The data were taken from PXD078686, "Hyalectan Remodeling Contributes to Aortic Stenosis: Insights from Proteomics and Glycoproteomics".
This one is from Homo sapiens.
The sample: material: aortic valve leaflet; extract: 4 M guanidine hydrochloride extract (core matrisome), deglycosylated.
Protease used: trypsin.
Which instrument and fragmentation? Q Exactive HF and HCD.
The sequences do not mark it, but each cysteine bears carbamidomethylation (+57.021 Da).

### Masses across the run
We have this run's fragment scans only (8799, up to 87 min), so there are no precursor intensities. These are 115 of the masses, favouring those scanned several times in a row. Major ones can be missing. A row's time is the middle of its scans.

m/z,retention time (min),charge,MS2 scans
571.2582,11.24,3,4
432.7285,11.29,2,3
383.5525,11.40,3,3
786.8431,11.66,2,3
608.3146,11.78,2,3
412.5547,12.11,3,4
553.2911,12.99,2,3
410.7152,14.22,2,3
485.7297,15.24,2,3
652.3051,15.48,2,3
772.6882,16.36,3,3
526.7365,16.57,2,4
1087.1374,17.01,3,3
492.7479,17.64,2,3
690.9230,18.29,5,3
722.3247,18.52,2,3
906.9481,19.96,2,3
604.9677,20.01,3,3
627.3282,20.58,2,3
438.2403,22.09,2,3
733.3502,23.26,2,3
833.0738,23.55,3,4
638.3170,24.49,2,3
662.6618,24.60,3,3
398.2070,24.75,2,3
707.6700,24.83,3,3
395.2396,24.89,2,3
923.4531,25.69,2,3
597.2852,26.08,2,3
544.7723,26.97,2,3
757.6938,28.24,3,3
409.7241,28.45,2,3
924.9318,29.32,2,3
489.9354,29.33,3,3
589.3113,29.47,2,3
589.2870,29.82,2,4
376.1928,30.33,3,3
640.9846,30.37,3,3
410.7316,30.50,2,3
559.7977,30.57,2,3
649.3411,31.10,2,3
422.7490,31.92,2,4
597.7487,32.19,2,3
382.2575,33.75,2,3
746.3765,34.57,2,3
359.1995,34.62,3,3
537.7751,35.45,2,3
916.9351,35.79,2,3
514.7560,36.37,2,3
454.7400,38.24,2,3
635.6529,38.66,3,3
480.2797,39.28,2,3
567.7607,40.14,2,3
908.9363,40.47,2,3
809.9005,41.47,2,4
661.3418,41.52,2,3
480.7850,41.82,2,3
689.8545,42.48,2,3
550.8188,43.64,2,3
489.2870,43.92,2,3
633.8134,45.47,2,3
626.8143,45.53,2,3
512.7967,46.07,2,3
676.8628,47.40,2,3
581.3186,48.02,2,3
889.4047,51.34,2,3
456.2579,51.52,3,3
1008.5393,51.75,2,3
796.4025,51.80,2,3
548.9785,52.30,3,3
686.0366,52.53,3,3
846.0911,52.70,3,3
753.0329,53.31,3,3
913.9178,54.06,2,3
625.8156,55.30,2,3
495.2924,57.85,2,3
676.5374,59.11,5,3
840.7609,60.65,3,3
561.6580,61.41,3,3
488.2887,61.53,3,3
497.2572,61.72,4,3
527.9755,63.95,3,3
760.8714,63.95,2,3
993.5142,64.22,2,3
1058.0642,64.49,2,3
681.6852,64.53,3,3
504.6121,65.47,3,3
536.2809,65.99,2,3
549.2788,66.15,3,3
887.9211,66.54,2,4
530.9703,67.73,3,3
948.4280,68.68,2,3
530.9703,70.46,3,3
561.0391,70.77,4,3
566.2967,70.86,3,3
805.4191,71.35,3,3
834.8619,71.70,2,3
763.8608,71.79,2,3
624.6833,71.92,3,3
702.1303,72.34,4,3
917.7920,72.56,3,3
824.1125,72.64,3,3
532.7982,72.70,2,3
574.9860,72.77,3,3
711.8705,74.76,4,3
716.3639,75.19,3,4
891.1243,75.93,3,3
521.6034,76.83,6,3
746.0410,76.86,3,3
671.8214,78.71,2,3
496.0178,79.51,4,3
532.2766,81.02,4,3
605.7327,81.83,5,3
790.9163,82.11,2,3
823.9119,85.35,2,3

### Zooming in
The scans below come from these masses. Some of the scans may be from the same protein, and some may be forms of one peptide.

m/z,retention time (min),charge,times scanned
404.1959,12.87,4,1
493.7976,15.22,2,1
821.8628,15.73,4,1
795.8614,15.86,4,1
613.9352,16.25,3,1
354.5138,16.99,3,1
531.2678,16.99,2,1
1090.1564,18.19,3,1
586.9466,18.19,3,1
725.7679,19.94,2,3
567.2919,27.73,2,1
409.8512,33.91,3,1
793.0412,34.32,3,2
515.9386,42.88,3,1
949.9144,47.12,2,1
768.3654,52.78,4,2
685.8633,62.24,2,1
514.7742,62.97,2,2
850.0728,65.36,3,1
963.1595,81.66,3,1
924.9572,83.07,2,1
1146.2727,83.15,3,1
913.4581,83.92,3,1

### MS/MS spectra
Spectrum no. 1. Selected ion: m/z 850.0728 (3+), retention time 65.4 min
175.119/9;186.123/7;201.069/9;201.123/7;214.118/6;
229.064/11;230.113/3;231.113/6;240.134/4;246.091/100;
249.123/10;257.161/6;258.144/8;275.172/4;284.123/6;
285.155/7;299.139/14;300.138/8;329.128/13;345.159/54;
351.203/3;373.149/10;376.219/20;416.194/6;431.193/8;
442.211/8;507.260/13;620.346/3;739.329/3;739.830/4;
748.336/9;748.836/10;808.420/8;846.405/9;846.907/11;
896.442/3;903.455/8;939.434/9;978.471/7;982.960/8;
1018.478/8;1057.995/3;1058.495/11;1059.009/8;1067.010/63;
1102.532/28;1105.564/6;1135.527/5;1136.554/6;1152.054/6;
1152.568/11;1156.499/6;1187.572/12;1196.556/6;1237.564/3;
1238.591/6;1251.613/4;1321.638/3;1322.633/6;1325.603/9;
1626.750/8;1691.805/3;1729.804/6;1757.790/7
Top hit: MNVAPACLPERDWAESTLMTQK
Confidence: 0.99
Interpreted peaks: 246.091 is b2, 1067.010 is y18^2, 345.159 is b3, 1102.532 is y19^2, 376.219 is y3, 329.128 is int(PAC), 507.260 is y4, 229.064 is b2-NH3, 1058.495 is y18-NH3^2, 846.907 is y14^2 isotope, 373.149 is int(DWA), 846.405 is y14^2, 808.420 is y7, 982.960 is y16^2, 1018.478 is y17^2, 442.211 is int(PACL), 258.144 is y2-NH3, 285.155 is int(NVA), 186.123 is int(NV-CO), 416.194 is b4, 257.161 is y2-H2O, 214.118 is int(NV), 1152.054 is y20^2, 275.172 is y2, 240.134 is int(APA), 1691.805 is y14, 230.113 is int(TQ), 620.346 is y5, 1057.995 is y18-H2O^2

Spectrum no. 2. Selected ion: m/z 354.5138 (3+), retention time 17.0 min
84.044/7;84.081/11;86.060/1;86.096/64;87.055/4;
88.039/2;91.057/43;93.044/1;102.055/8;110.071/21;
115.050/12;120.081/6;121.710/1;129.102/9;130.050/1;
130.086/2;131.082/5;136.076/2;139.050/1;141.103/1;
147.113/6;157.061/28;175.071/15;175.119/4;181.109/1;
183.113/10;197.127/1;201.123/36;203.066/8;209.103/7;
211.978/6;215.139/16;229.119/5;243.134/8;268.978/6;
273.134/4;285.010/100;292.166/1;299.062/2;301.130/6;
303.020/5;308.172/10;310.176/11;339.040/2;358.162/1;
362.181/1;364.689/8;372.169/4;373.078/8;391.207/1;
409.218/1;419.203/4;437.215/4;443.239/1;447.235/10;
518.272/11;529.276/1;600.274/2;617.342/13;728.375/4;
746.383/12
Top hit: SDLEVAHYK
Confidence: 0.99
Interpreted peaks: 86.096 is Imm-L/I, 110.071 is Imm-H, 175.071 is a2, 617.342 is y5, 746.383 is y6, 84.081 is Imm-K-NH3, 310.176 is y2, 518.272 is y4, 447.235 is y3, 308.172 is int(VAH), 129.102 is y1-H2O, 203.066 is b2, 102.055 is Imm-E, 364.689 is y6-H2O^2, 84.044 is Imm-E-H2O, 147.113 is y1, 372.169 is int(AHY), 728.375 is y6-H2O, 437.215 is int(EVAH), 136.076 is Imm-Y, 130.086 is y1-NH3, 88.039 is Imm-D, 292.166 is y2-H2O, 358.162 is int(DLE)

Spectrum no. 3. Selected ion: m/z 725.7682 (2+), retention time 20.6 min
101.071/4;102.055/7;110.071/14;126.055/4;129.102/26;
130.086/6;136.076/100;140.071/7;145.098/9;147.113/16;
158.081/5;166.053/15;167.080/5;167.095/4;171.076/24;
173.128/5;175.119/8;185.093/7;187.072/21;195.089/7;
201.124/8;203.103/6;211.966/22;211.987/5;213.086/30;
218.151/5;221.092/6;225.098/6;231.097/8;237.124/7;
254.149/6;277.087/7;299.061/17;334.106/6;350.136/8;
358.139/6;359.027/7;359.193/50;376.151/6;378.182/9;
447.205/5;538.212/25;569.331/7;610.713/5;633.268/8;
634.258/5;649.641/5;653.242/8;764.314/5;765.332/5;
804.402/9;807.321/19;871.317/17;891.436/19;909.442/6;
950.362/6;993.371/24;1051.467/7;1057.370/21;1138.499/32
Top hit: ETYGEM(ox)ADCCAK
Confidence: 0.99
Interpreted peaks: 136.076 is Imm-Y, 213.086 is b2-H2O, 129.102 is y1-H2O, 538.212 is y4, 1057.370 is y9, 871.317 is y7, 147.113 is y1, 378.182 is y3, 231.097 is b2, 350.136 is int(YGE), 201.124 is y2-NH3, 653.242 is y5, 102.055 is a1, 130.086 is y1-NH3, 376.151 is b3-H2O, 203.103 is a2, 334.106 is int(GEM(ox)), 610.713 is y10^2, 218.151 is y2

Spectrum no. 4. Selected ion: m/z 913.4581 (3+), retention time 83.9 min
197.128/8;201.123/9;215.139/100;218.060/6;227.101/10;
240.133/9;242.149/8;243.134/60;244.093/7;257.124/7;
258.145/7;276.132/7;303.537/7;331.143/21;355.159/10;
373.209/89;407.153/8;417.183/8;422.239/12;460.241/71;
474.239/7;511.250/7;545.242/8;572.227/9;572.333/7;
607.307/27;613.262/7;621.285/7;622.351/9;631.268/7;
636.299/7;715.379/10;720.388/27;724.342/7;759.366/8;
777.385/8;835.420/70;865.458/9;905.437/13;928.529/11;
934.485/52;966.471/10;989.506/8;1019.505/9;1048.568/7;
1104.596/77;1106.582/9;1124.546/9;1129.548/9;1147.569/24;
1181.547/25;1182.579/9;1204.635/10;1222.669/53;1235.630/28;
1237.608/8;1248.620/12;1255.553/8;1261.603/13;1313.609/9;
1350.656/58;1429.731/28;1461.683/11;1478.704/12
Top hit: IEDGFSLKEQLQDMGLVDLFSPEK
Confidence: 0.99
Interpreted peaks: 215.139 is a2, 373.209 is y3, 1104.596 is y10, 460.241 is y4, 835.420 is y7, 243.134 is b2, 1350.656 is y12, 934.485 is y8, 1235.630 is y11, 720.388 is y6, 607.307 is y5, 1147.569 is b10, 1248.620 is y22^2, 1478.704 is y13, 1461.683 is y13-NH3, 227.101 is int(PE), 1019.505 is b9, 1182.579 is y21-NH3^2, 201.123 is int(SL), 1129.548 is b10-H2O, 417.183 is int(DMGL), 242.149 is int(QL), 631.268 is b6-H2O, 244.093 is int(QD), 258.145 is y2-H2O

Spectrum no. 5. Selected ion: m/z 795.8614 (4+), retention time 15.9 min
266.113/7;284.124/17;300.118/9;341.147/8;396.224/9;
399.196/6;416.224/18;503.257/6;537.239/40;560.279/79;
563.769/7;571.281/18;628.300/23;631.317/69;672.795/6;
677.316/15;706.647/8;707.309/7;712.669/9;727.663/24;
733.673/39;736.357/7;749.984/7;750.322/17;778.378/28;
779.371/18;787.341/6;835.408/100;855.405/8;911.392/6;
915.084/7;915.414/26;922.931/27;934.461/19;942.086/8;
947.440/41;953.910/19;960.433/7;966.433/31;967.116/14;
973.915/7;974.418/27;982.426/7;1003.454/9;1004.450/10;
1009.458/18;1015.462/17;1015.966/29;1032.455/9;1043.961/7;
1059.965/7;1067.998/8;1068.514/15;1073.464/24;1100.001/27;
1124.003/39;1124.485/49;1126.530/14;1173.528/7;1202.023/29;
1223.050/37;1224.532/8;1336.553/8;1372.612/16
Top hit: GPEGPP(ox)GKP(ox)GEDGEP(ox)GRNGNP(ox)GEVGFAGSP(ox)GAR
Confidence: 0.70
Could also be: none of these (prob. 0.30)
Interpreted peaks: 835.408 is y9, 560.279 is y6, 631.317 is y7, 947.440 is y29^3, 1124.003 is b23^2, 1223.050 is y25^2, 966.433 is y30^3, 1202.023 is b25^2, 1015.966 is y21^2, 778.378 is y8, 922.931 is y19^2, 974.418 is b20^2, 1073.464 is y22^2, 934.461 is y10, 1009.458 is y31^3, 416.224 is y4, 284.124 is b3, 300.118 is int(P(ox)GE), 396.224 is int(PP(ox)GK), 706.647 is b22^3, 341.147 is b4, 1336.553 is b14, 1173.528 is b24^2, 266.113 is b3-H2O, 915.084 is y28^3, 736.357 is b8, 503.257 is y5, 399.196 is y4-NH3

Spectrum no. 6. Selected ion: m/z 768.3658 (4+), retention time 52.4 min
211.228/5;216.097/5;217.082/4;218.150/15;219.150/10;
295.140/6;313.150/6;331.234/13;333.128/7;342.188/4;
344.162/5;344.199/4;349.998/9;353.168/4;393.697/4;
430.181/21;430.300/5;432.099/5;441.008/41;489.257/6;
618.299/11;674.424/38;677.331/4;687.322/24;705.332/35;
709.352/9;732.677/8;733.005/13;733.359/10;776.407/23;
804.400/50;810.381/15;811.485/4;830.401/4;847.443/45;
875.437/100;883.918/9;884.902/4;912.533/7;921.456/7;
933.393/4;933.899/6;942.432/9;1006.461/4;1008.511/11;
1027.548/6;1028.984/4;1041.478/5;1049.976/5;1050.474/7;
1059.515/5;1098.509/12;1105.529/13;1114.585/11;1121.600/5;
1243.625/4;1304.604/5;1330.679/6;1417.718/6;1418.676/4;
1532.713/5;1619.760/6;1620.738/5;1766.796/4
Top hit: RGQFESVAPSQNFSDSSESDTHPFVIAK via the M+3 peak
Confidence: 0.75
Could also be: RGQFESVAPSQN(deam)FSDSSESDTHPFVIAK via the M+2 peak (prob. 0.20)
Deamidation and a 13C precursor both add about 1 Da.
Interpreted peaks for the first candidate: 875.437 is b8, 804.400 is b7, 847.443 is a8, 674.424 is y6, 705.332 is b6, 687.322 is b6-H2O, 776.407 is a7, 810.381 is y15^2, 218.150 is y2, 331.234 is y3, 618.299 is b5, 1114.585 is y10, 709.352 is y13^2, 883.918 is y16^2, 912.533 is y8, 489.257 is b4, 1417.718 is y13, 295.140 is int(PSQ-H2O), 1619.760 is y15, 1330.679 is y12, 1027.548 is y9, 313.150 is int(PSQ), 1059.515 is b10, 430.300 is y4, 344.162 is b6-H2O^2, 1532.713 is y14, 216.097 is int(SQ), 1243.625 is y11, 1766.796 is y16, 393.697 is b7-H2O^2, 811.485 is y7, 353.168 is b6^2, 344.199 is int(PFV), 342.188 is b3, 1418.676 is y26-H2O^2, 217.082 is int(ES)

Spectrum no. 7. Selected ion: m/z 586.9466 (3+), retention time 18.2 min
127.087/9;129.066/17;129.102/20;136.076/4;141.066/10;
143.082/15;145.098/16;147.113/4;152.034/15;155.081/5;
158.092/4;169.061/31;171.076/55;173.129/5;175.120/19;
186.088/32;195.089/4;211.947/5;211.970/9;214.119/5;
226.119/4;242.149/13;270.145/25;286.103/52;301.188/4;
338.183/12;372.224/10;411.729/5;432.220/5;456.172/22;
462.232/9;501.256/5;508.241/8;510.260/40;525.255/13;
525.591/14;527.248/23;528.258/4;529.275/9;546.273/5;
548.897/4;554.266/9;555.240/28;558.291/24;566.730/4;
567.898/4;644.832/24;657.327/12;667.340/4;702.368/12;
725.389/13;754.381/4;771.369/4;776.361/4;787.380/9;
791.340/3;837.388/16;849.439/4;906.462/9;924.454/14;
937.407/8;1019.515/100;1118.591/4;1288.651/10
Top hit: unidentified

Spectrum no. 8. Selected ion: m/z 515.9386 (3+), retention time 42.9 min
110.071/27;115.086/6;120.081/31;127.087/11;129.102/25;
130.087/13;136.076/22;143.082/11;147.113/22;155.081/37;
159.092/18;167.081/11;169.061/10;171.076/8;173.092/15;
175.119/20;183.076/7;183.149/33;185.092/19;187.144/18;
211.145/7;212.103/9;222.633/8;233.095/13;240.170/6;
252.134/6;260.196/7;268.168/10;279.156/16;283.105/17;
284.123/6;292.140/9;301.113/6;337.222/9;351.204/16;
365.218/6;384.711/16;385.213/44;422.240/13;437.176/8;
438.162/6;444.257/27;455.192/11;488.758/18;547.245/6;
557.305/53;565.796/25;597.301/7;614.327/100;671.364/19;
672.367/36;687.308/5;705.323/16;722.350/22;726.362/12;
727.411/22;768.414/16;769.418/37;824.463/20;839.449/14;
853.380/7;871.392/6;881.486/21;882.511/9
Top hit: EGNPGPLGPIGP(ox)P(ox)GVR
Confidence: 0.75
Could also be: none of these (prob. 0.25)
Interpreted peaks: 614.327 is y6, 557.305 is y5, 444.257 is y4, 727.411 is y7, 722.350 is b8, 881.486 is y9, 175.119 is y1, 824.463 is y8, 283.105 is b3-H2O, 279.156 is y5^2, 705.323 is b8-NH3, 422.240 is int(PGPLG), 455.192 is b5, 169.061 is b2-H2O, 268.168 is int(GPL), 437.176 is b5-H2O, 222.633 is y4^2, 597.301 is y6-NH3, 284.123 is int(GP(ox)P(ox)), 365.218 is int(PGPL), 252.134 is int(PGP), 438.162 is b5-NH3, 301.113 is b3

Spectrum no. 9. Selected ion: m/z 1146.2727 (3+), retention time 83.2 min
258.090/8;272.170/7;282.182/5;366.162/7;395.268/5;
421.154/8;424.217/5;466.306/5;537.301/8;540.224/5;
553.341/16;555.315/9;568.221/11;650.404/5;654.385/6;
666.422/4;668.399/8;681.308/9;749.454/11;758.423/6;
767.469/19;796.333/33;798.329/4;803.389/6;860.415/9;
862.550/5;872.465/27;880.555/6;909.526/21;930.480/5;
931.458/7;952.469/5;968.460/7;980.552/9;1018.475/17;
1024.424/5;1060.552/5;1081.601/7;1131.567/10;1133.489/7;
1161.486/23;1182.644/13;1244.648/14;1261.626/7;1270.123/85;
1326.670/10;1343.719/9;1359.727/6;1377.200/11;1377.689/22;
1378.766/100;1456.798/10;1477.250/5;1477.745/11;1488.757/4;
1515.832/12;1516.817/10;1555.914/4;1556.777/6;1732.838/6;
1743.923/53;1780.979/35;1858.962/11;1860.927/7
Top hit: VLLGTSLTIPCYFIDPMHPVTTAPSTAPLAPR
Confidence: 0.90
Interpreted peaks: 1378.766 is y14, 1270.123 is y23^2, 1743.923 is y17, 796.333 is int(PCYFID), 872.465 is y17^2, 909.526 is y9, 767.469 is b8-H2O, 553.341 is y5, 1182.644 is y12, 1515.832 is y15, 1858.962 is y18, 1477.745 is y27^2 isotope, 568.221 is int(PCYF), 1377.200 is y25^2, 1326.670 is y24^2, 980.552 is y10, 681.308 is int(PCYFI), 258.090 is int(PC), 421.154 is int(PCY), 1261.626 is y23-NH3^2, 366.162 is int(PMH), 1081.601 is y11, 272.170 is y2, 880.555 is b9-H2O, 758.423 is y15^2, 282.182 is int(APL), 466.306 is b5-H2O, 1477.250 is y27^2, 666.422 is b7-H2O

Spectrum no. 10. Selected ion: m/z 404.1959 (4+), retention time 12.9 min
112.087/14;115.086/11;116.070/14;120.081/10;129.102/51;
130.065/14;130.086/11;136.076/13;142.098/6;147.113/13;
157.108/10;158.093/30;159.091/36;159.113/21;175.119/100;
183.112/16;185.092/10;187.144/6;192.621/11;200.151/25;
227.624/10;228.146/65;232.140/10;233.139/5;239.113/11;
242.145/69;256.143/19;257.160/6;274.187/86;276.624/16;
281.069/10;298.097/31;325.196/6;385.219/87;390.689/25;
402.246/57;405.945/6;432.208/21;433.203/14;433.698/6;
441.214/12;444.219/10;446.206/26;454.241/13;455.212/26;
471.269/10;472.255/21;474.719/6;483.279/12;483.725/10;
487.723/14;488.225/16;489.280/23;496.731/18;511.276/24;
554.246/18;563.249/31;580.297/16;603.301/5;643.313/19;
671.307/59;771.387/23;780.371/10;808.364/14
Top hit: NALWHTGDTESQVR
Confidence: 0.99
Interpreted peaks: 175.119 is y1, 385.219 is y3-NH3, 274.187 is y2, 402.246 is y3, 159.091 is Imm-W, 563.249 is b10^2, 158.093 is a2, 446.206 is y8^2, 390.689 is b7^2, 489.280 is y4, 472.255 is y4-NH3, 496.731 is y9^2, 554.246 is b10-H2O^2, 488.225 is y9-NH3^2, 487.723 is y9-H2O^2, 112.087 is Imm-R-NH3, 239.113 is int(HT), 780.371 is b7, 157.108 is y1-H2O, 471.269 is y4-H2O, 257.160 is y2-NH3

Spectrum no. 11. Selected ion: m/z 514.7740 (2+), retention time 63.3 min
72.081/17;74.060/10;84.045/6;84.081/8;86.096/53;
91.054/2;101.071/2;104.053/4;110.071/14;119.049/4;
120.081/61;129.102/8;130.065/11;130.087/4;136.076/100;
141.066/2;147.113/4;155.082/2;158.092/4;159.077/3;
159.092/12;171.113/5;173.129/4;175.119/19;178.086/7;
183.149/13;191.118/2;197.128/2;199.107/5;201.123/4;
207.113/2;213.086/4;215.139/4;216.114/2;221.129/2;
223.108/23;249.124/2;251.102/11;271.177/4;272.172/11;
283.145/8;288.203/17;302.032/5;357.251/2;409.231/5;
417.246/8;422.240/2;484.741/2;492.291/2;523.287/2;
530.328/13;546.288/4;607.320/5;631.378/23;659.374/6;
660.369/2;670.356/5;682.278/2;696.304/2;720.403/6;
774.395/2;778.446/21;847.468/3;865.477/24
Top hit: YSFTIELR
Confidence: 0.99
Interpreted peaks: 136.076 is Imm-Y, 120.081 is Imm-F, 86.096 is Imm-L/I, 865.477 is y7, 631.378 is y5, 223.108 is a2, 778.446 is y6, 175.119 is y1, 288.203 is y2, 530.328 is y4, 251.102 is b2, 74.060 is Imm-T, 417.246 is y3, 84.045 is Imm-E-H2O, 158.092 is y1-NH3, 215.139 is int(TI), 271.177 is y2-NH3, 847.468 is y7-H2O, 249.124 is int(FT), 197.128 is int(TI-H2O), 221.129 is int(FT-CO)

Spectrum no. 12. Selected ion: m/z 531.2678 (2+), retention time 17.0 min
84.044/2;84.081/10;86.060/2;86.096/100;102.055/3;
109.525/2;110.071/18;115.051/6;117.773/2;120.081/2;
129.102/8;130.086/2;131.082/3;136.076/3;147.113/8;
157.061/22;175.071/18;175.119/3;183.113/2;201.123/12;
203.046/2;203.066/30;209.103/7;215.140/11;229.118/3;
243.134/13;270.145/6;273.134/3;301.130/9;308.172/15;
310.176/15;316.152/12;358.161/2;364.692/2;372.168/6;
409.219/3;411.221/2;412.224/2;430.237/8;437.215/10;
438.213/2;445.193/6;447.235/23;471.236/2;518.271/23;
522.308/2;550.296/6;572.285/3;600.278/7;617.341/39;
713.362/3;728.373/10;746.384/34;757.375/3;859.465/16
The same neutral mass as scan 2, at another charge and at about the same time. The peaks in common include that scan's b2, y1, y2, y3, y4, y5 and y6.
Top hit: SDLEVAHYK
Confidence: 0.99
Interpreted peaks: 86.096 is Imm-L/I, 617.341 is y5, 746.384 is y6, 203.066 is b2, 447.235 is y3, 518.271 is y4, 175.071 is a2, 110.071 is Imm-H, 859.465 is y7, 310.176 is y2, 308.172 is int(VAH), 243.134 is int(LE), 316.152 is b3, 201.123 is int(DL-CO), 215.140 is int(LE-CO), 84.081 is Imm-K-NH3, 728.373 is y6-H2O, 437.215 is int(EVAH), 301.130 is int(HY), 129.102 is y1-H2O, 430.237 is y7^2, 147.113 is y1, 209.103 is int(AH), 372.168 is int(AHY), 445.193 is b4, 273.134 is int(HY-CO), 229.118 is int(DL), 102.055 is Imm-E, 136.076 is Imm-Y, 84.044 is Imm-E-H2O, 471.236 is int(VAHY), 358.161 is int(DLE), 130.086 is y1-NH3, 364.692 is y6-H2O^2

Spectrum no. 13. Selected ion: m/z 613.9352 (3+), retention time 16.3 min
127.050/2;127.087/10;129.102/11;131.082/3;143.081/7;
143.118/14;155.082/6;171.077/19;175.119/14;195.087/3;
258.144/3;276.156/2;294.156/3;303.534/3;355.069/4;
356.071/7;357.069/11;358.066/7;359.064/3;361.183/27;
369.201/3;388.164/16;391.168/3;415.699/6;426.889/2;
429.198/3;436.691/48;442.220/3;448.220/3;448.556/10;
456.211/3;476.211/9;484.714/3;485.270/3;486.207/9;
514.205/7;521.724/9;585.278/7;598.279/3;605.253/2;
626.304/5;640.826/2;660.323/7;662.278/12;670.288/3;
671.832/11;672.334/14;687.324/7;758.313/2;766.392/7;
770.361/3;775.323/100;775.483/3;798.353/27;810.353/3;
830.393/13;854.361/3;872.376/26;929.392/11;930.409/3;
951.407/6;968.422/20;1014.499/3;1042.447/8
Top hit: GDFGHVGQP(ox)GPP(ox)GEDGER
Confidence: 0.90
Interpreted peaks: 775.323 is y7, 436.691 is y8^2, 798.353 is b8, 361.183 is y3, 872.376 is y8, 968.422 is b10, 171.077 is int(P(ox)G), 388.164 is y7^2, 175.119 is y1, 662.278 is y6, 929.392 is y9, 127.087 is int(GP-CO), 486.207 is a5, 476.211 is y4, 521.724 is y10^2, 1042.447 is y10, 143.081 is int(P(ox)G-CO), 514.205 is b5, 155.082 is int(GP), 391.168 is b8-NH3^2, 854.361 is y8-H2O, 484.714 is b10^2, 670.288 is b7, 770.361 is a8, 195.087 is int(GH), 294.156 is int(GHV), 605.253 is y5

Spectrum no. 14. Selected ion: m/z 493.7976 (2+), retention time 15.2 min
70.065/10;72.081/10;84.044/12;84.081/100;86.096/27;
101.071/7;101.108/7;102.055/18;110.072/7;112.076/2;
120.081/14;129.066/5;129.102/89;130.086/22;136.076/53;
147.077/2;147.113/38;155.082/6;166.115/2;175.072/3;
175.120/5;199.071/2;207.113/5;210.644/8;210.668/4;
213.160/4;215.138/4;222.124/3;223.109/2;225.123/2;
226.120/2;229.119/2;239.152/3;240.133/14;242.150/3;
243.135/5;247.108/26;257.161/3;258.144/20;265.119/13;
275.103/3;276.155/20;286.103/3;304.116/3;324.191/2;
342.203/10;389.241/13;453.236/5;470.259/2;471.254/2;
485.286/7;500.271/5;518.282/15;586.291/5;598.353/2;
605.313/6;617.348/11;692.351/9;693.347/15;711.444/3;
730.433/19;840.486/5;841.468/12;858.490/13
Top hit: KQLVEIEK
Confidence: 0.99
Interpreted peaks: 84.081 is Imm-K-NH3, 129.102 is y1-H2O, 147.113 is y1, 86.096 is Imm-L/I, 130.086 is y1-NH3, 258.144 is y2-H2O, 276.155 is y2, 730.433 is y6, 102.055 is Imm-E, 518.282 is y4, 240.133 is b2-NH3, 389.241 is y3, 858.490 is y7, 84.044 is Imm-E-H2O, 841.468 is y7-NH3, 617.348 is y5, 342.203 is int(LVE), 72.081 is Imm-V, 485.286 is precursor-NH3^2, 101.071 is Imm-Q, 101.108 is a1, 840.486 is b7, 500.271 is y4-H2O, 239.152 is b2-H2O, 711.444 is b6, 257.161 is b2, 598.353 is b5, 324.191 is int(LVE-H2O), 470.259 is int(QLVE)

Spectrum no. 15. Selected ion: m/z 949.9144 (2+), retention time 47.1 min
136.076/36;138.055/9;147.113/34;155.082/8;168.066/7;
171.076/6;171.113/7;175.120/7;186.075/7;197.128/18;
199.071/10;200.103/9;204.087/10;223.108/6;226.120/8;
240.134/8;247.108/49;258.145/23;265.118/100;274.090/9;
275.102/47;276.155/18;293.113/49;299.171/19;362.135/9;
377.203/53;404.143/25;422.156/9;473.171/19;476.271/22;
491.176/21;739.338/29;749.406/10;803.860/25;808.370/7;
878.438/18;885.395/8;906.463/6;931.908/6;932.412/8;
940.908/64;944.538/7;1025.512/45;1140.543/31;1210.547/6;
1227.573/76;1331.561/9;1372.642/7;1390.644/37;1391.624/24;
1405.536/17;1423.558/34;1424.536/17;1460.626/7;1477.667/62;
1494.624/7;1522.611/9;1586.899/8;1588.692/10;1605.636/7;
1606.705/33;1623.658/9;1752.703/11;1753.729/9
Top hit: EYESYSDFERN(deam)VTEK via the M+2 peak
Confidence: 0.70
Could also be: none of these (prob. 0.30)
Interpreted peaks: 265.118 is a2, 377.203 is y3, 293.113 is b2, 275.102 is b2-H2O, 136.076 is Imm-Y, 147.113 is y1, 404.143 is b3-H2O, 258.145 is y2-H2O, 476.271 is y4, 491.176 is b4-H2O, 276.155 is y2, 422.156 is b3

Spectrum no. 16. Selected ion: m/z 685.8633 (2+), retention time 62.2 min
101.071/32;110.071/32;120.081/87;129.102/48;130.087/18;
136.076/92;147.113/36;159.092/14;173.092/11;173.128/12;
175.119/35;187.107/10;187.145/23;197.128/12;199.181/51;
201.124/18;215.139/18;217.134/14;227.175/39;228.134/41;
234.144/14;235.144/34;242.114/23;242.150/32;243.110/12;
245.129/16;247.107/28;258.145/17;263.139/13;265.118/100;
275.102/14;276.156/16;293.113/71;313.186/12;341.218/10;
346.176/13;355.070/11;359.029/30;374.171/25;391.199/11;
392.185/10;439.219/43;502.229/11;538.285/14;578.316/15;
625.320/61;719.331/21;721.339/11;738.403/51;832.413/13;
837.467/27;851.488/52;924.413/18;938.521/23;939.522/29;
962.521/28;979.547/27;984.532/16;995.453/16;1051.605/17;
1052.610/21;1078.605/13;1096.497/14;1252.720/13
Top hit: EYVQLISVYEK
Confidence: 0.99
Interpreted peaks: 265.118 is a2, 136.076 is Imm-Y, 293.113 is b2, 625.320 is y5, 851.488 is y7, 738.403 is y6, 199.181 is int(LI-CO), 129.102 is y1-H2O, 439.219 is y3, 228.134 is int(VQ), 227.175 is int(LI), 147.113 is y1, 235.144 is int(YV-CO), 101.071 is Imm-Q, 242.150 is int(QL), 962.521 is y8-NH3, 979.547 is y8, 374.171 is b3-H2O, 201.124 is int(IS), 130.087 is y1-NH3, 258.145 is y2-H2O, 276.156 is y2, 275.102 is b2-H2O, 538.285 is y4, 1078.605 is y9, 263.139 is int(YV), 173.128 is int(IS-CO), 391.199 is int(YVQ), 502.229 is b4-H2O, 341.218 is int(VQL), 392.185 is b3, 187.107 is int(SV)

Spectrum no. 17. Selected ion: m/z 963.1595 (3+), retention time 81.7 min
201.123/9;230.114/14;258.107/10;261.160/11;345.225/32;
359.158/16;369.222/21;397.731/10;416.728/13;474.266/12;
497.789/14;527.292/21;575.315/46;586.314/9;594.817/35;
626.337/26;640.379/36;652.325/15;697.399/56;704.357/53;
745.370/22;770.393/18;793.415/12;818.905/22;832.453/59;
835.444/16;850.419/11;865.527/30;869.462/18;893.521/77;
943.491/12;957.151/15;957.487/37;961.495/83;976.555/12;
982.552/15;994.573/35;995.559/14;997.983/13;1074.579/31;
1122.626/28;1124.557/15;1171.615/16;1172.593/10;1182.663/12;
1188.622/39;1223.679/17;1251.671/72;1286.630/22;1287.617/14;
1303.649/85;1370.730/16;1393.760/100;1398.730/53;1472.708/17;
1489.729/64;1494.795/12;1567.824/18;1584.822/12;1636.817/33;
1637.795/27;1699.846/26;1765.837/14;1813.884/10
Top hit: LREQLGPVTQEFWDNLEKETEGLR
Confidence: 0.99
Interpreted peaks: 1303.649 is y11, 961.495 is y8, 893.521 is b8, 1251.671 is b11, 1489.729 is y12, 832.453 is y7, 697.399 is b6, 704.357 is y6, 1398.730 is b12, 575.315 is y5, 1188.622 is y10, 957.487 is precursor-NH3^3, 640.379 is b5, 994.573 is b9, 594.817 is y10^2, 1636.817 is y13, 345.225 is y3, 1074.579 is y9, 865.527 is a8, 1122.626 is b10, 1699.846 is b14, 626.337 is b11^2, 818.905 is y13^2, 745.370 is y12^2, 1286.630 is y11-NH3, 527.292 is b4, 1472.708 is y12-NH3, 1223.679 is a11, 359.158 is int(TQE), 652.325 is y11^2, 957.151 is precursor-H2O^3, 1124.557 is y19^2, 497.789 is b9^2, 1765.837 is y14, 230.114 is int(TQ), 997.983 is y16^2, 416.728 is y7^2, 474.266 is y4, 976.555 is b9-H2O, 1584.822 is b13, 943.491 is y8-H2O, 850.419 is b14^2, 1813.884 is b15, 397.731 is b7^2, 258.107 is int(EQ), 201.123 is int(VT)

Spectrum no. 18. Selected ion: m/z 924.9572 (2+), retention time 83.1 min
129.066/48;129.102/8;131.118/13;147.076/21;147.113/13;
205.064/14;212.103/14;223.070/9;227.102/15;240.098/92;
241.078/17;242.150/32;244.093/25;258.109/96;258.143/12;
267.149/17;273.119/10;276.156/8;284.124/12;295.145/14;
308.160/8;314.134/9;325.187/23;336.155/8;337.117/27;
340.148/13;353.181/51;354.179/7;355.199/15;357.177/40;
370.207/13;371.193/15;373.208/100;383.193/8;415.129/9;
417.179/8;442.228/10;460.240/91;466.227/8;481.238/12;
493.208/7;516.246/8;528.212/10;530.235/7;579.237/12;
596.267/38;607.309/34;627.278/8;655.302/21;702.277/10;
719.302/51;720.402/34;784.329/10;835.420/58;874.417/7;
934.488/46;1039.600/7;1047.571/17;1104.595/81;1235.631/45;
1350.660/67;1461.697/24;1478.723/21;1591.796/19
Compared with scan 4, the neutral mass is about 889.45 Da lighter. The peaks in common include that scan's y4, y5, y7, y8, y10, y11, y12 and y13. Moved by the same mass: scan 4's b10 to 258.109 (b2 here).
Top hit: EQLQDMGLVDLFSPEK
Confidence: 0.99
Interpreted peaks: 373.208 is y3, 258.109 is b2, 240.098 is b2-H2O, 460.240 is y4, 1104.595 is y10, 1350.660 is y12, 835.420 is y7, 353.181 is b3-H2O, 934.488 is y8, 1235.631 is y11, 357.177 is int(LQD), 596.267 is b5-H2O, 607.309 is y5, 242.150 is int(QL), 244.093 is int(QD), 1461.697 is y13-NH3, 1478.723 is y13, 1591.796 is y14, 1047.571 is y9, 355.199 is y3-H2O, 371.193 is b3, 227.102 is int(PE), 147.113 is y1, 370.207 is int(QLQ), 258.143 is y2-H2O, 481.238 is b4-H2O, 442.228 is y4-H2O, 784.329 is b7-H2O, 314.134 is int(SPE), 276.156 is y2, 417.179 is int(DMGL), 129.102 is y1-H2O

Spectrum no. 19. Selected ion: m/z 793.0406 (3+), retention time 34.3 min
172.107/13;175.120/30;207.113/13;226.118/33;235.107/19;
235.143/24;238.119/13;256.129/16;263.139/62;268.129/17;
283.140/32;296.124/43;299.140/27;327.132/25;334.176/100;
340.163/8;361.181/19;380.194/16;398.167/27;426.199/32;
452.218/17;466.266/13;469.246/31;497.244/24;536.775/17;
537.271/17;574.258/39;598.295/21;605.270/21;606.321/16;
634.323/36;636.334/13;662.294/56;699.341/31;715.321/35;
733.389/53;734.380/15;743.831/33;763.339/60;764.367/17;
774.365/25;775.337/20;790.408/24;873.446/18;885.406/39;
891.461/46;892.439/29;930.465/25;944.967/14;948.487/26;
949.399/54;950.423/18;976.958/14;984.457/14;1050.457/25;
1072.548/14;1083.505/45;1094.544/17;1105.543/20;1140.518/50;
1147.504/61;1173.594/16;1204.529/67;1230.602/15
Top hit: TGPP(ox)GPP(ox)GVVGPQGPTGETGPM(ox)GER
Confidence: 0.40
Could also be: TGPP(ox)GPP(ox)GVVGPQGPTGETGP(ox)MGER (prob. 0.30); none of these (prob. 0.30)
Same sequence; the site is what is uncertain.
Interpreted peaks for the first candidate: 1204.529 is y12, 1147.504 is y11, 763.339 is y7, 662.294 is y6, 949.399 is y9, 891.461 is b10, 1083.505 is y11-CH4SO, 885.406 is y9-CH4SO, 574.258 is y11^2, 715.321 is y14^2, 743.831 is y15^2, 283.140 is int(GPQ), 426.199 is b5, 699.341 is y7-CH4SO, 175.120 is y1, 948.487 is b11, 1050.457 is y10, 930.465 is b11-H2O, 774.365 is b9-H2O, 598.295 is y6-CH4SO, 605.270 is y5, 361.181 is y3, 873.446 is b10-H2O, 537.271 is int(P(ox)GPP(ox)GV), 268.129 is int(GPP(ox)), 256.129 is b3, 380.194 is int(PQGP), 1173.594 is b13, 1230.602 is b14, 466.266 is int(PP(ox)GVV), 238.119 is b3-H2O, 340.163 is int(GPQG)

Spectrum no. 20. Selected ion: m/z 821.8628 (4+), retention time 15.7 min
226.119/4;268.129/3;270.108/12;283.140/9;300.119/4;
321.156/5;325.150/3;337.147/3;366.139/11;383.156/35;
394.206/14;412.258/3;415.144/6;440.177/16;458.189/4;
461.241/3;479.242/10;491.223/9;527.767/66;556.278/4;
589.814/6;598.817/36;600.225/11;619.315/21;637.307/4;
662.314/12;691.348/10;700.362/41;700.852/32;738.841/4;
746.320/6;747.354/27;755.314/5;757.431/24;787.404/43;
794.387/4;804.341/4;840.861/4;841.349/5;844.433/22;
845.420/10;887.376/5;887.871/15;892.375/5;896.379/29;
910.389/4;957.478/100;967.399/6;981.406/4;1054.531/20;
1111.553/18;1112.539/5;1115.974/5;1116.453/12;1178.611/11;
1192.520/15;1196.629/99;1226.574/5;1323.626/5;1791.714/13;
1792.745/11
Top hit: GPAGPP(ox)GGP(ox)GDKGDP(ox)GEDGQP(ox)GPDGPP(ox)GPAGTTGQR
Confidence: 0.35
Could also be: none of these (prob. 0.65)
Interpreted peaks: 957.478 is y10, 527.767 is y11^2, 787.404 is y8, 383.156 is int(P(ox)GPD), 896.379 is b20^2, 747.354 is y16^2, 844.433 is y9, 619.315 is y6, 1054.531 is y11, 1111.553 is y12, 440.177 is int(P(ox)GPDG), 887.871 is b20-NH3^2, 1192.520 is b14, 394.206 is y8^2, 1791.714 is b20, 662.314 is y14^2, 270.108 is int(GPD), 600.225 is int(P(ox)GEDGQ), 479.242 is y10^2, 283.140 is b4, 746.320 is b17^2, 415.144 is int(DP(ox)GE), 887.376 is b20-H2O^2, 1115.974 is b25^2, 1226.574 is y13, 892.375 is b11, 1323.626 is y14, 556.278 is y12^2, 300.119 is int(P(ox)GE), 981.406 is b22^2, 226.119 is b3, 738.841 is y16-NH3^2, 268.129 is int(GPP(ox)), 461.241 is y4, 325.150 is int(GPP(ox)G)

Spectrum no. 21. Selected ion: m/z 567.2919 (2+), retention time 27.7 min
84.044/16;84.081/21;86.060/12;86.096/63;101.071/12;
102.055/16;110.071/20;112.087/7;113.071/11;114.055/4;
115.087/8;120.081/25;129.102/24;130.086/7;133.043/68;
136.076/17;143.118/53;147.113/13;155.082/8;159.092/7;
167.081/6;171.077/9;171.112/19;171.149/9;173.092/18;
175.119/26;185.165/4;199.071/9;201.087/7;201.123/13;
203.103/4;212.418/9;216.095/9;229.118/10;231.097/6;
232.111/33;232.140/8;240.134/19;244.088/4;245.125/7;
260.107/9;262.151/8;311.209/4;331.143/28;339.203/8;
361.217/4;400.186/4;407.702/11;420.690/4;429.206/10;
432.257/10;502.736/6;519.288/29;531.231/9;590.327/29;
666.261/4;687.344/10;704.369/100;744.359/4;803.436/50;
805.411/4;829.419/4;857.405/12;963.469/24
Top hit: GLCVNASAVSR
Confidence: 0.99
Interpreted peaks: 704.369 is y7, 133.043 is Imm-C(cam), 86.096 is Imm-L/I, 143.118 is a2, 803.436 is y8, 232.111 is int(CV-CO), 519.288 is y5, 590.327 is y6, 331.143 is b3, 175.119 is y1, 963.469 is y9, 171.112 is b2, 687.344 is y7-NH3, 432.257 is y4, 260.107 is int(CV), 262.151 is y2, 245.125 is y2-NH3, 112.087 is Imm-R-NH3, 361.217 is y3

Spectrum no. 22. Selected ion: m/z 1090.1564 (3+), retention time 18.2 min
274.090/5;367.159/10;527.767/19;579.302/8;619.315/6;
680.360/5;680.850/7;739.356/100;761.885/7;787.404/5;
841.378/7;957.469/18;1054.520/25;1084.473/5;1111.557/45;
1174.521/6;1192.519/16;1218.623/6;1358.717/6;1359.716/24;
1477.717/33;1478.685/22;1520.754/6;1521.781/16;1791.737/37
Top hit: GPAGP(ox)P(ox)GGPGDKGDP(ox)GEDGQPGPDGPP(ox)GPAGTTGQR
Confidence: 0.10
Could also be: GPAGP(ox)PGGP(ox)GDKGDP(ox)GEDGQPGPDGPP(ox)GPAGTTGQR (prob. 0.10); GP(ox)AGPP(ox)GGPGDKGDP(ox)GEDGQPGPDGPP(ox)GPAGTTGQR (prob. 0.10); GP(ox)AGPPGGP(ox)GDKGDP(ox)GEDGQPGPDGPP(ox)GPAGTTGQR (prob. 0.10); none of these (prob. 0.60)
Same sequence; the site is what is uncertain.
Interpreted peaks for the first candidate: 739.356 is y16^2, 1111.557 is y12, 1791.737 is b20, 1477.717 is y16, 1054.520 is y11, 527.767 is y11^2, 957.469 is y10, 1192.519 is b14, 367.159 is int(PGPD), 619.315 is y6, 1174.521 is b14-H2O, 1084.473 is precursor-NH3^3, 787.404 is y8

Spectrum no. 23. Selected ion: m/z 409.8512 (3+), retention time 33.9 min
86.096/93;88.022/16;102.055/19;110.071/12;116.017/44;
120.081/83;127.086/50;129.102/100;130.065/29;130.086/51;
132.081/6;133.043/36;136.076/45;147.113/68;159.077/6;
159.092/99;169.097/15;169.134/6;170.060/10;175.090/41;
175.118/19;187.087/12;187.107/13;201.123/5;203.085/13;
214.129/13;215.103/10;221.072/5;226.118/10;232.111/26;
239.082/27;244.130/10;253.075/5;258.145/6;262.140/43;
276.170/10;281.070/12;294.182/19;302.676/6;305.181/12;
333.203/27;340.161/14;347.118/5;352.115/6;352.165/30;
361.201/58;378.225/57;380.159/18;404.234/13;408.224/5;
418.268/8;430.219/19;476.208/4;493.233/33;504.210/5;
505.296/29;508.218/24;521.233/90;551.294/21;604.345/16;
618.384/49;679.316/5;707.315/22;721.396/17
Top hit: RGFCWCVDK
Confidence: 0.99
Interpreted peaks: 129.102 is y1-H2O, 159.092 is Imm-W, 521.233 is b4, 120.081 is Imm-F, 147.113 is y1, 361.201 is b3, 130.086 is y1-NH3, 262.140 is y2, 133.043 is Imm-C(cam), 493.233 is a4, 333.203 is a3, 707.315 is b5, 214.129 is b2, 244.130 is y2-H2O, 679.316 is a5, 504.210 is b4-NH3

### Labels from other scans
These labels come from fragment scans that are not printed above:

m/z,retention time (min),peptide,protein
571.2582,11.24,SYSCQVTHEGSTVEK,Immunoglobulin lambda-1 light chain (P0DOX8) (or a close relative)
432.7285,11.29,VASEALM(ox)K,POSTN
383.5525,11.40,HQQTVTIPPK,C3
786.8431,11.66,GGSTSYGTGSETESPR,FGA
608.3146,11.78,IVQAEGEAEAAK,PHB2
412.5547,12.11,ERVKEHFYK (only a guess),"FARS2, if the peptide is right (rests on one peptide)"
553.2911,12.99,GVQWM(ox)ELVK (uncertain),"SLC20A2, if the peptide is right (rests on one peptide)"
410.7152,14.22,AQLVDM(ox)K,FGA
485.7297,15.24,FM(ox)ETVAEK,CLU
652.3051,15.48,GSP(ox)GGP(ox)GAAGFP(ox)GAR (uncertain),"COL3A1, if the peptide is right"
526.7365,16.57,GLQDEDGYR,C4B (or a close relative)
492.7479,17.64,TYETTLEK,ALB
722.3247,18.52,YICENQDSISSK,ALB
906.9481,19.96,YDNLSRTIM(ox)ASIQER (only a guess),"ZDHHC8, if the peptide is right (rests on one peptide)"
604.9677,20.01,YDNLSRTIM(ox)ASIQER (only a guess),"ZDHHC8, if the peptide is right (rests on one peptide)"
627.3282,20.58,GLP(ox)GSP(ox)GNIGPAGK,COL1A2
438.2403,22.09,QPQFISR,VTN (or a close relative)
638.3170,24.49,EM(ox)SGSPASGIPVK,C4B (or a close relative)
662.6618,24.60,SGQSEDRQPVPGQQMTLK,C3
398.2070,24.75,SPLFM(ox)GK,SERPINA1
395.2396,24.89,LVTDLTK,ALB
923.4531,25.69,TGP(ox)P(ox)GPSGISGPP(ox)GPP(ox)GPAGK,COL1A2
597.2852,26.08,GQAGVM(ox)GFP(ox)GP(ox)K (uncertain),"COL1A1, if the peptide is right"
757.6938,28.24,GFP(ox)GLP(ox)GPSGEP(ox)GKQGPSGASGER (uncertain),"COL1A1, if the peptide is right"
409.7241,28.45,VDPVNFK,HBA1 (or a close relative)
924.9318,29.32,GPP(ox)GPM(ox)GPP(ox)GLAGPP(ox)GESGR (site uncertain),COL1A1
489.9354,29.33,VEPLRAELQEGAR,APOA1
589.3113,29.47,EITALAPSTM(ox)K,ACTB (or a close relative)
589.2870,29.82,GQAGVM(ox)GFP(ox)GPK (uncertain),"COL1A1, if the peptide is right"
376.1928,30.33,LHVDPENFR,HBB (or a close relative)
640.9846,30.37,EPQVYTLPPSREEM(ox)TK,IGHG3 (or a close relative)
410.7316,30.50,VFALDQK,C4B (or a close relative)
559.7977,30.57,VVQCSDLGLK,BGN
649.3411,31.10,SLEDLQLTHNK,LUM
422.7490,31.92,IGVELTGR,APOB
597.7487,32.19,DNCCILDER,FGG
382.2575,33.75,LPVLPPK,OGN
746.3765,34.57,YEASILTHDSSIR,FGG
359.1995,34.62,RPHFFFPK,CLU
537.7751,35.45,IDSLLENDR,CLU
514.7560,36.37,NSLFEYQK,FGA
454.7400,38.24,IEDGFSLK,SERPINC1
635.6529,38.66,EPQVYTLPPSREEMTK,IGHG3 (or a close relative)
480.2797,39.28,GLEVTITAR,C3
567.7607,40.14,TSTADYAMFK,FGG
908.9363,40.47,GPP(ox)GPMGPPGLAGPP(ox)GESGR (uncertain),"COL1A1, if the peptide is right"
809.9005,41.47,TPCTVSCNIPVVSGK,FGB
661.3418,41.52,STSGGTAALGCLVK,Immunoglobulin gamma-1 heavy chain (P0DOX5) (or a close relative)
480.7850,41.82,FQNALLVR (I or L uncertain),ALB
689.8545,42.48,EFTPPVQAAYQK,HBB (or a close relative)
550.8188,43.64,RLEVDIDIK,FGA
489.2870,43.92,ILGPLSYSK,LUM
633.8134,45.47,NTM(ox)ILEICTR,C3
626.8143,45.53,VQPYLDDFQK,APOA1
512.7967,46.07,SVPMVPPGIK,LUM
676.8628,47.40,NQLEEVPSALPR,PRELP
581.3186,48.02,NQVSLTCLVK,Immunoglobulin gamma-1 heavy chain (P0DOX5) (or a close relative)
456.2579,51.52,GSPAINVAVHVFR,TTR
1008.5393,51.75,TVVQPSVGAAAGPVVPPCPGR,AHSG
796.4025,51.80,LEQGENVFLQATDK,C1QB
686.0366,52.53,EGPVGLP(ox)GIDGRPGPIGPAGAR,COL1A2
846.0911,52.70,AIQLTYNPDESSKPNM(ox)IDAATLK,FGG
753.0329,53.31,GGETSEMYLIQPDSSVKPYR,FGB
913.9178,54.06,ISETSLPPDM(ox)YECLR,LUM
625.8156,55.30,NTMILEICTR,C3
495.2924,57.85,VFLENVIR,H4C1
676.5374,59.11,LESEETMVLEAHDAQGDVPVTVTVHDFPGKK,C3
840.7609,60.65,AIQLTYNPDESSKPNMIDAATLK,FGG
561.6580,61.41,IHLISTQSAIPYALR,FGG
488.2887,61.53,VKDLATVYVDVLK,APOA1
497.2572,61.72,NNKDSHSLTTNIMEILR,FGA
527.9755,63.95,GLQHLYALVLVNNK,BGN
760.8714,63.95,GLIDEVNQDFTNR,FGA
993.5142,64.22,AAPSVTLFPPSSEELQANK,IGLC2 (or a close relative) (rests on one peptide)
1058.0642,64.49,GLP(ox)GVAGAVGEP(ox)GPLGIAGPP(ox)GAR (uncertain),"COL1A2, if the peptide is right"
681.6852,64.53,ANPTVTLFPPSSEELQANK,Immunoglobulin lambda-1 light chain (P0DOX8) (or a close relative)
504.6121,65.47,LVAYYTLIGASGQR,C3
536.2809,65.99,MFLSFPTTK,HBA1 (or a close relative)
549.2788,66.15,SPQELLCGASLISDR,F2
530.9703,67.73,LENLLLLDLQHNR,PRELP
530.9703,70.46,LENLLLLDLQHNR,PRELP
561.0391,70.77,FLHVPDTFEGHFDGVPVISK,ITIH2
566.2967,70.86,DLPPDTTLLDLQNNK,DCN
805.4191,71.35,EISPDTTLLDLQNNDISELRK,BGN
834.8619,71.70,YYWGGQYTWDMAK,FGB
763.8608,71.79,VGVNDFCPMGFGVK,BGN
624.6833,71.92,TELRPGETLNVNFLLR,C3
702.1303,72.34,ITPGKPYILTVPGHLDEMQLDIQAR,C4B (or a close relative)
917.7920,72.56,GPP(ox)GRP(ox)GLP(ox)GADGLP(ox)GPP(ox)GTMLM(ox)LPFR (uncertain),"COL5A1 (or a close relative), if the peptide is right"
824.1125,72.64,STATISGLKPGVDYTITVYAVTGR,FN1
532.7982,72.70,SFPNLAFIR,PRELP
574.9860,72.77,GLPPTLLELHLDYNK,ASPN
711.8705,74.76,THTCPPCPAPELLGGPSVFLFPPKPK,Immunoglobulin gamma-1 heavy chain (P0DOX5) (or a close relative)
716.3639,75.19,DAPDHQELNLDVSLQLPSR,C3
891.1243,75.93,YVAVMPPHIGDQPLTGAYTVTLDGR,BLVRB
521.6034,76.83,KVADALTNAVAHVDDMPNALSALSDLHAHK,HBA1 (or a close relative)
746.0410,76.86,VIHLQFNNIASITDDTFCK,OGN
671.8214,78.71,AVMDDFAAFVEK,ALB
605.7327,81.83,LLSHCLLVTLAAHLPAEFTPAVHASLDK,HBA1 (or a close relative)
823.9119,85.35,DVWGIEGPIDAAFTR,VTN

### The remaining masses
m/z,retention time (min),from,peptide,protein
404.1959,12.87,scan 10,NALWHTGDTESQVR,COMP
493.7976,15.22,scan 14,KQLVEIEK,HP (or a close relative)
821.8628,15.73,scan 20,GPAGPP(ox)GGP(ox)GDKGDP(ox)GEDGQP(ox)GPDGPP(ox)GPAGTTGQR (only a guess),"COL5A2, if the peptide is right"
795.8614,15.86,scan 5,GPEGPP(ox)GKP(ox)GEDGEP(ox)GRNGNP(ox)GEVGFAGSP(ox)GAR (uncertain),"COL5A2, if the peptide is right"
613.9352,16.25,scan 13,GDFGHVGQP(ox)GPP(ox)GEDGER,COL5A3
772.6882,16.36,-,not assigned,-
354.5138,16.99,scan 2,SDLEVAHYK,C8B
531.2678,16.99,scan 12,SDLEVAHYK,C8B
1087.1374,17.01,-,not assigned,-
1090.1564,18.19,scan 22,GPAGP(ox)P(ox)GGPGDKGDP(ox)GEDGQPGPDGPP(ox)GPAGTTGQR (only a guess),"COL5A2, if the peptide is right"
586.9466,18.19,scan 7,not assigned,-
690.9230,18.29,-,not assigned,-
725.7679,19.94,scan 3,ETYGEM(ox)ADCCAK,ALB
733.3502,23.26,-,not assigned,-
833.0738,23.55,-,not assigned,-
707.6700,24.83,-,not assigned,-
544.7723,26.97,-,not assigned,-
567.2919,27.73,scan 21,GLCVNASAVSR,IGFBP3
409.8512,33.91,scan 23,RGFCWCVDK,IGFBP3
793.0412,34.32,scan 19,TGPP(ox)GPP(ox)GVVGPQGPTGETGPM(ox)GER (only a guess),"COL5A1, if the peptide is right"
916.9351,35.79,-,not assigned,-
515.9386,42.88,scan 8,EGNPGPLGPIGP(ox)P(ox)GVR (uncertain),"COL5A2, if the peptide is right"
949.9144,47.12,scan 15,EYESYSDFERN(deam)VTEK via the M+2 peak (uncertain),"C8B, if the peptide is right"
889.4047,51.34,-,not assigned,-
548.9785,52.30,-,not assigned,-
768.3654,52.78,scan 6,RGQFESVAPSQNFSDSSESDTHPFVIAK via the M+3 peak (uncertain),VCAN
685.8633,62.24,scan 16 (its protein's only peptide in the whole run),EYVQLISVYEK,OLFM4 (rests on one peptide)
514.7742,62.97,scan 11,YSFTIELR,CPB2
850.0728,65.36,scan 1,MNVAPACLPERDWAESTLMTQK,F10
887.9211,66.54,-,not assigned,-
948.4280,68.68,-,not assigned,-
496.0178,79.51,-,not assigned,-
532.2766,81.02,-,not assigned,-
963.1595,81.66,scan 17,LREQLGPVTQEFWDNLEKETEGLR,APOA1
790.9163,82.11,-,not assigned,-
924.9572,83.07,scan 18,EQLQDMGLVDLFSPEK,SERPINC1
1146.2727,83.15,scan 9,VLLGTSLTIPCYFIDPMHPVTTAPSTAPLAPR,ACAN
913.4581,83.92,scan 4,IEDGFSLKEQLQDMGLVDLFSPEK,SERPINC1

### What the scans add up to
- Scans 4 and 18: 2 peptides of Antithrombin-III (SERPINC1, P01008). These scans cover residues 357-380 of its 464 residues.
- Scans 21 and 23: 2 peptides of Insulin-like growth factor-binding protein 3 (IGFBP3, P17936). These scans cover residues 112-122 and 259-267 of its 291 residues.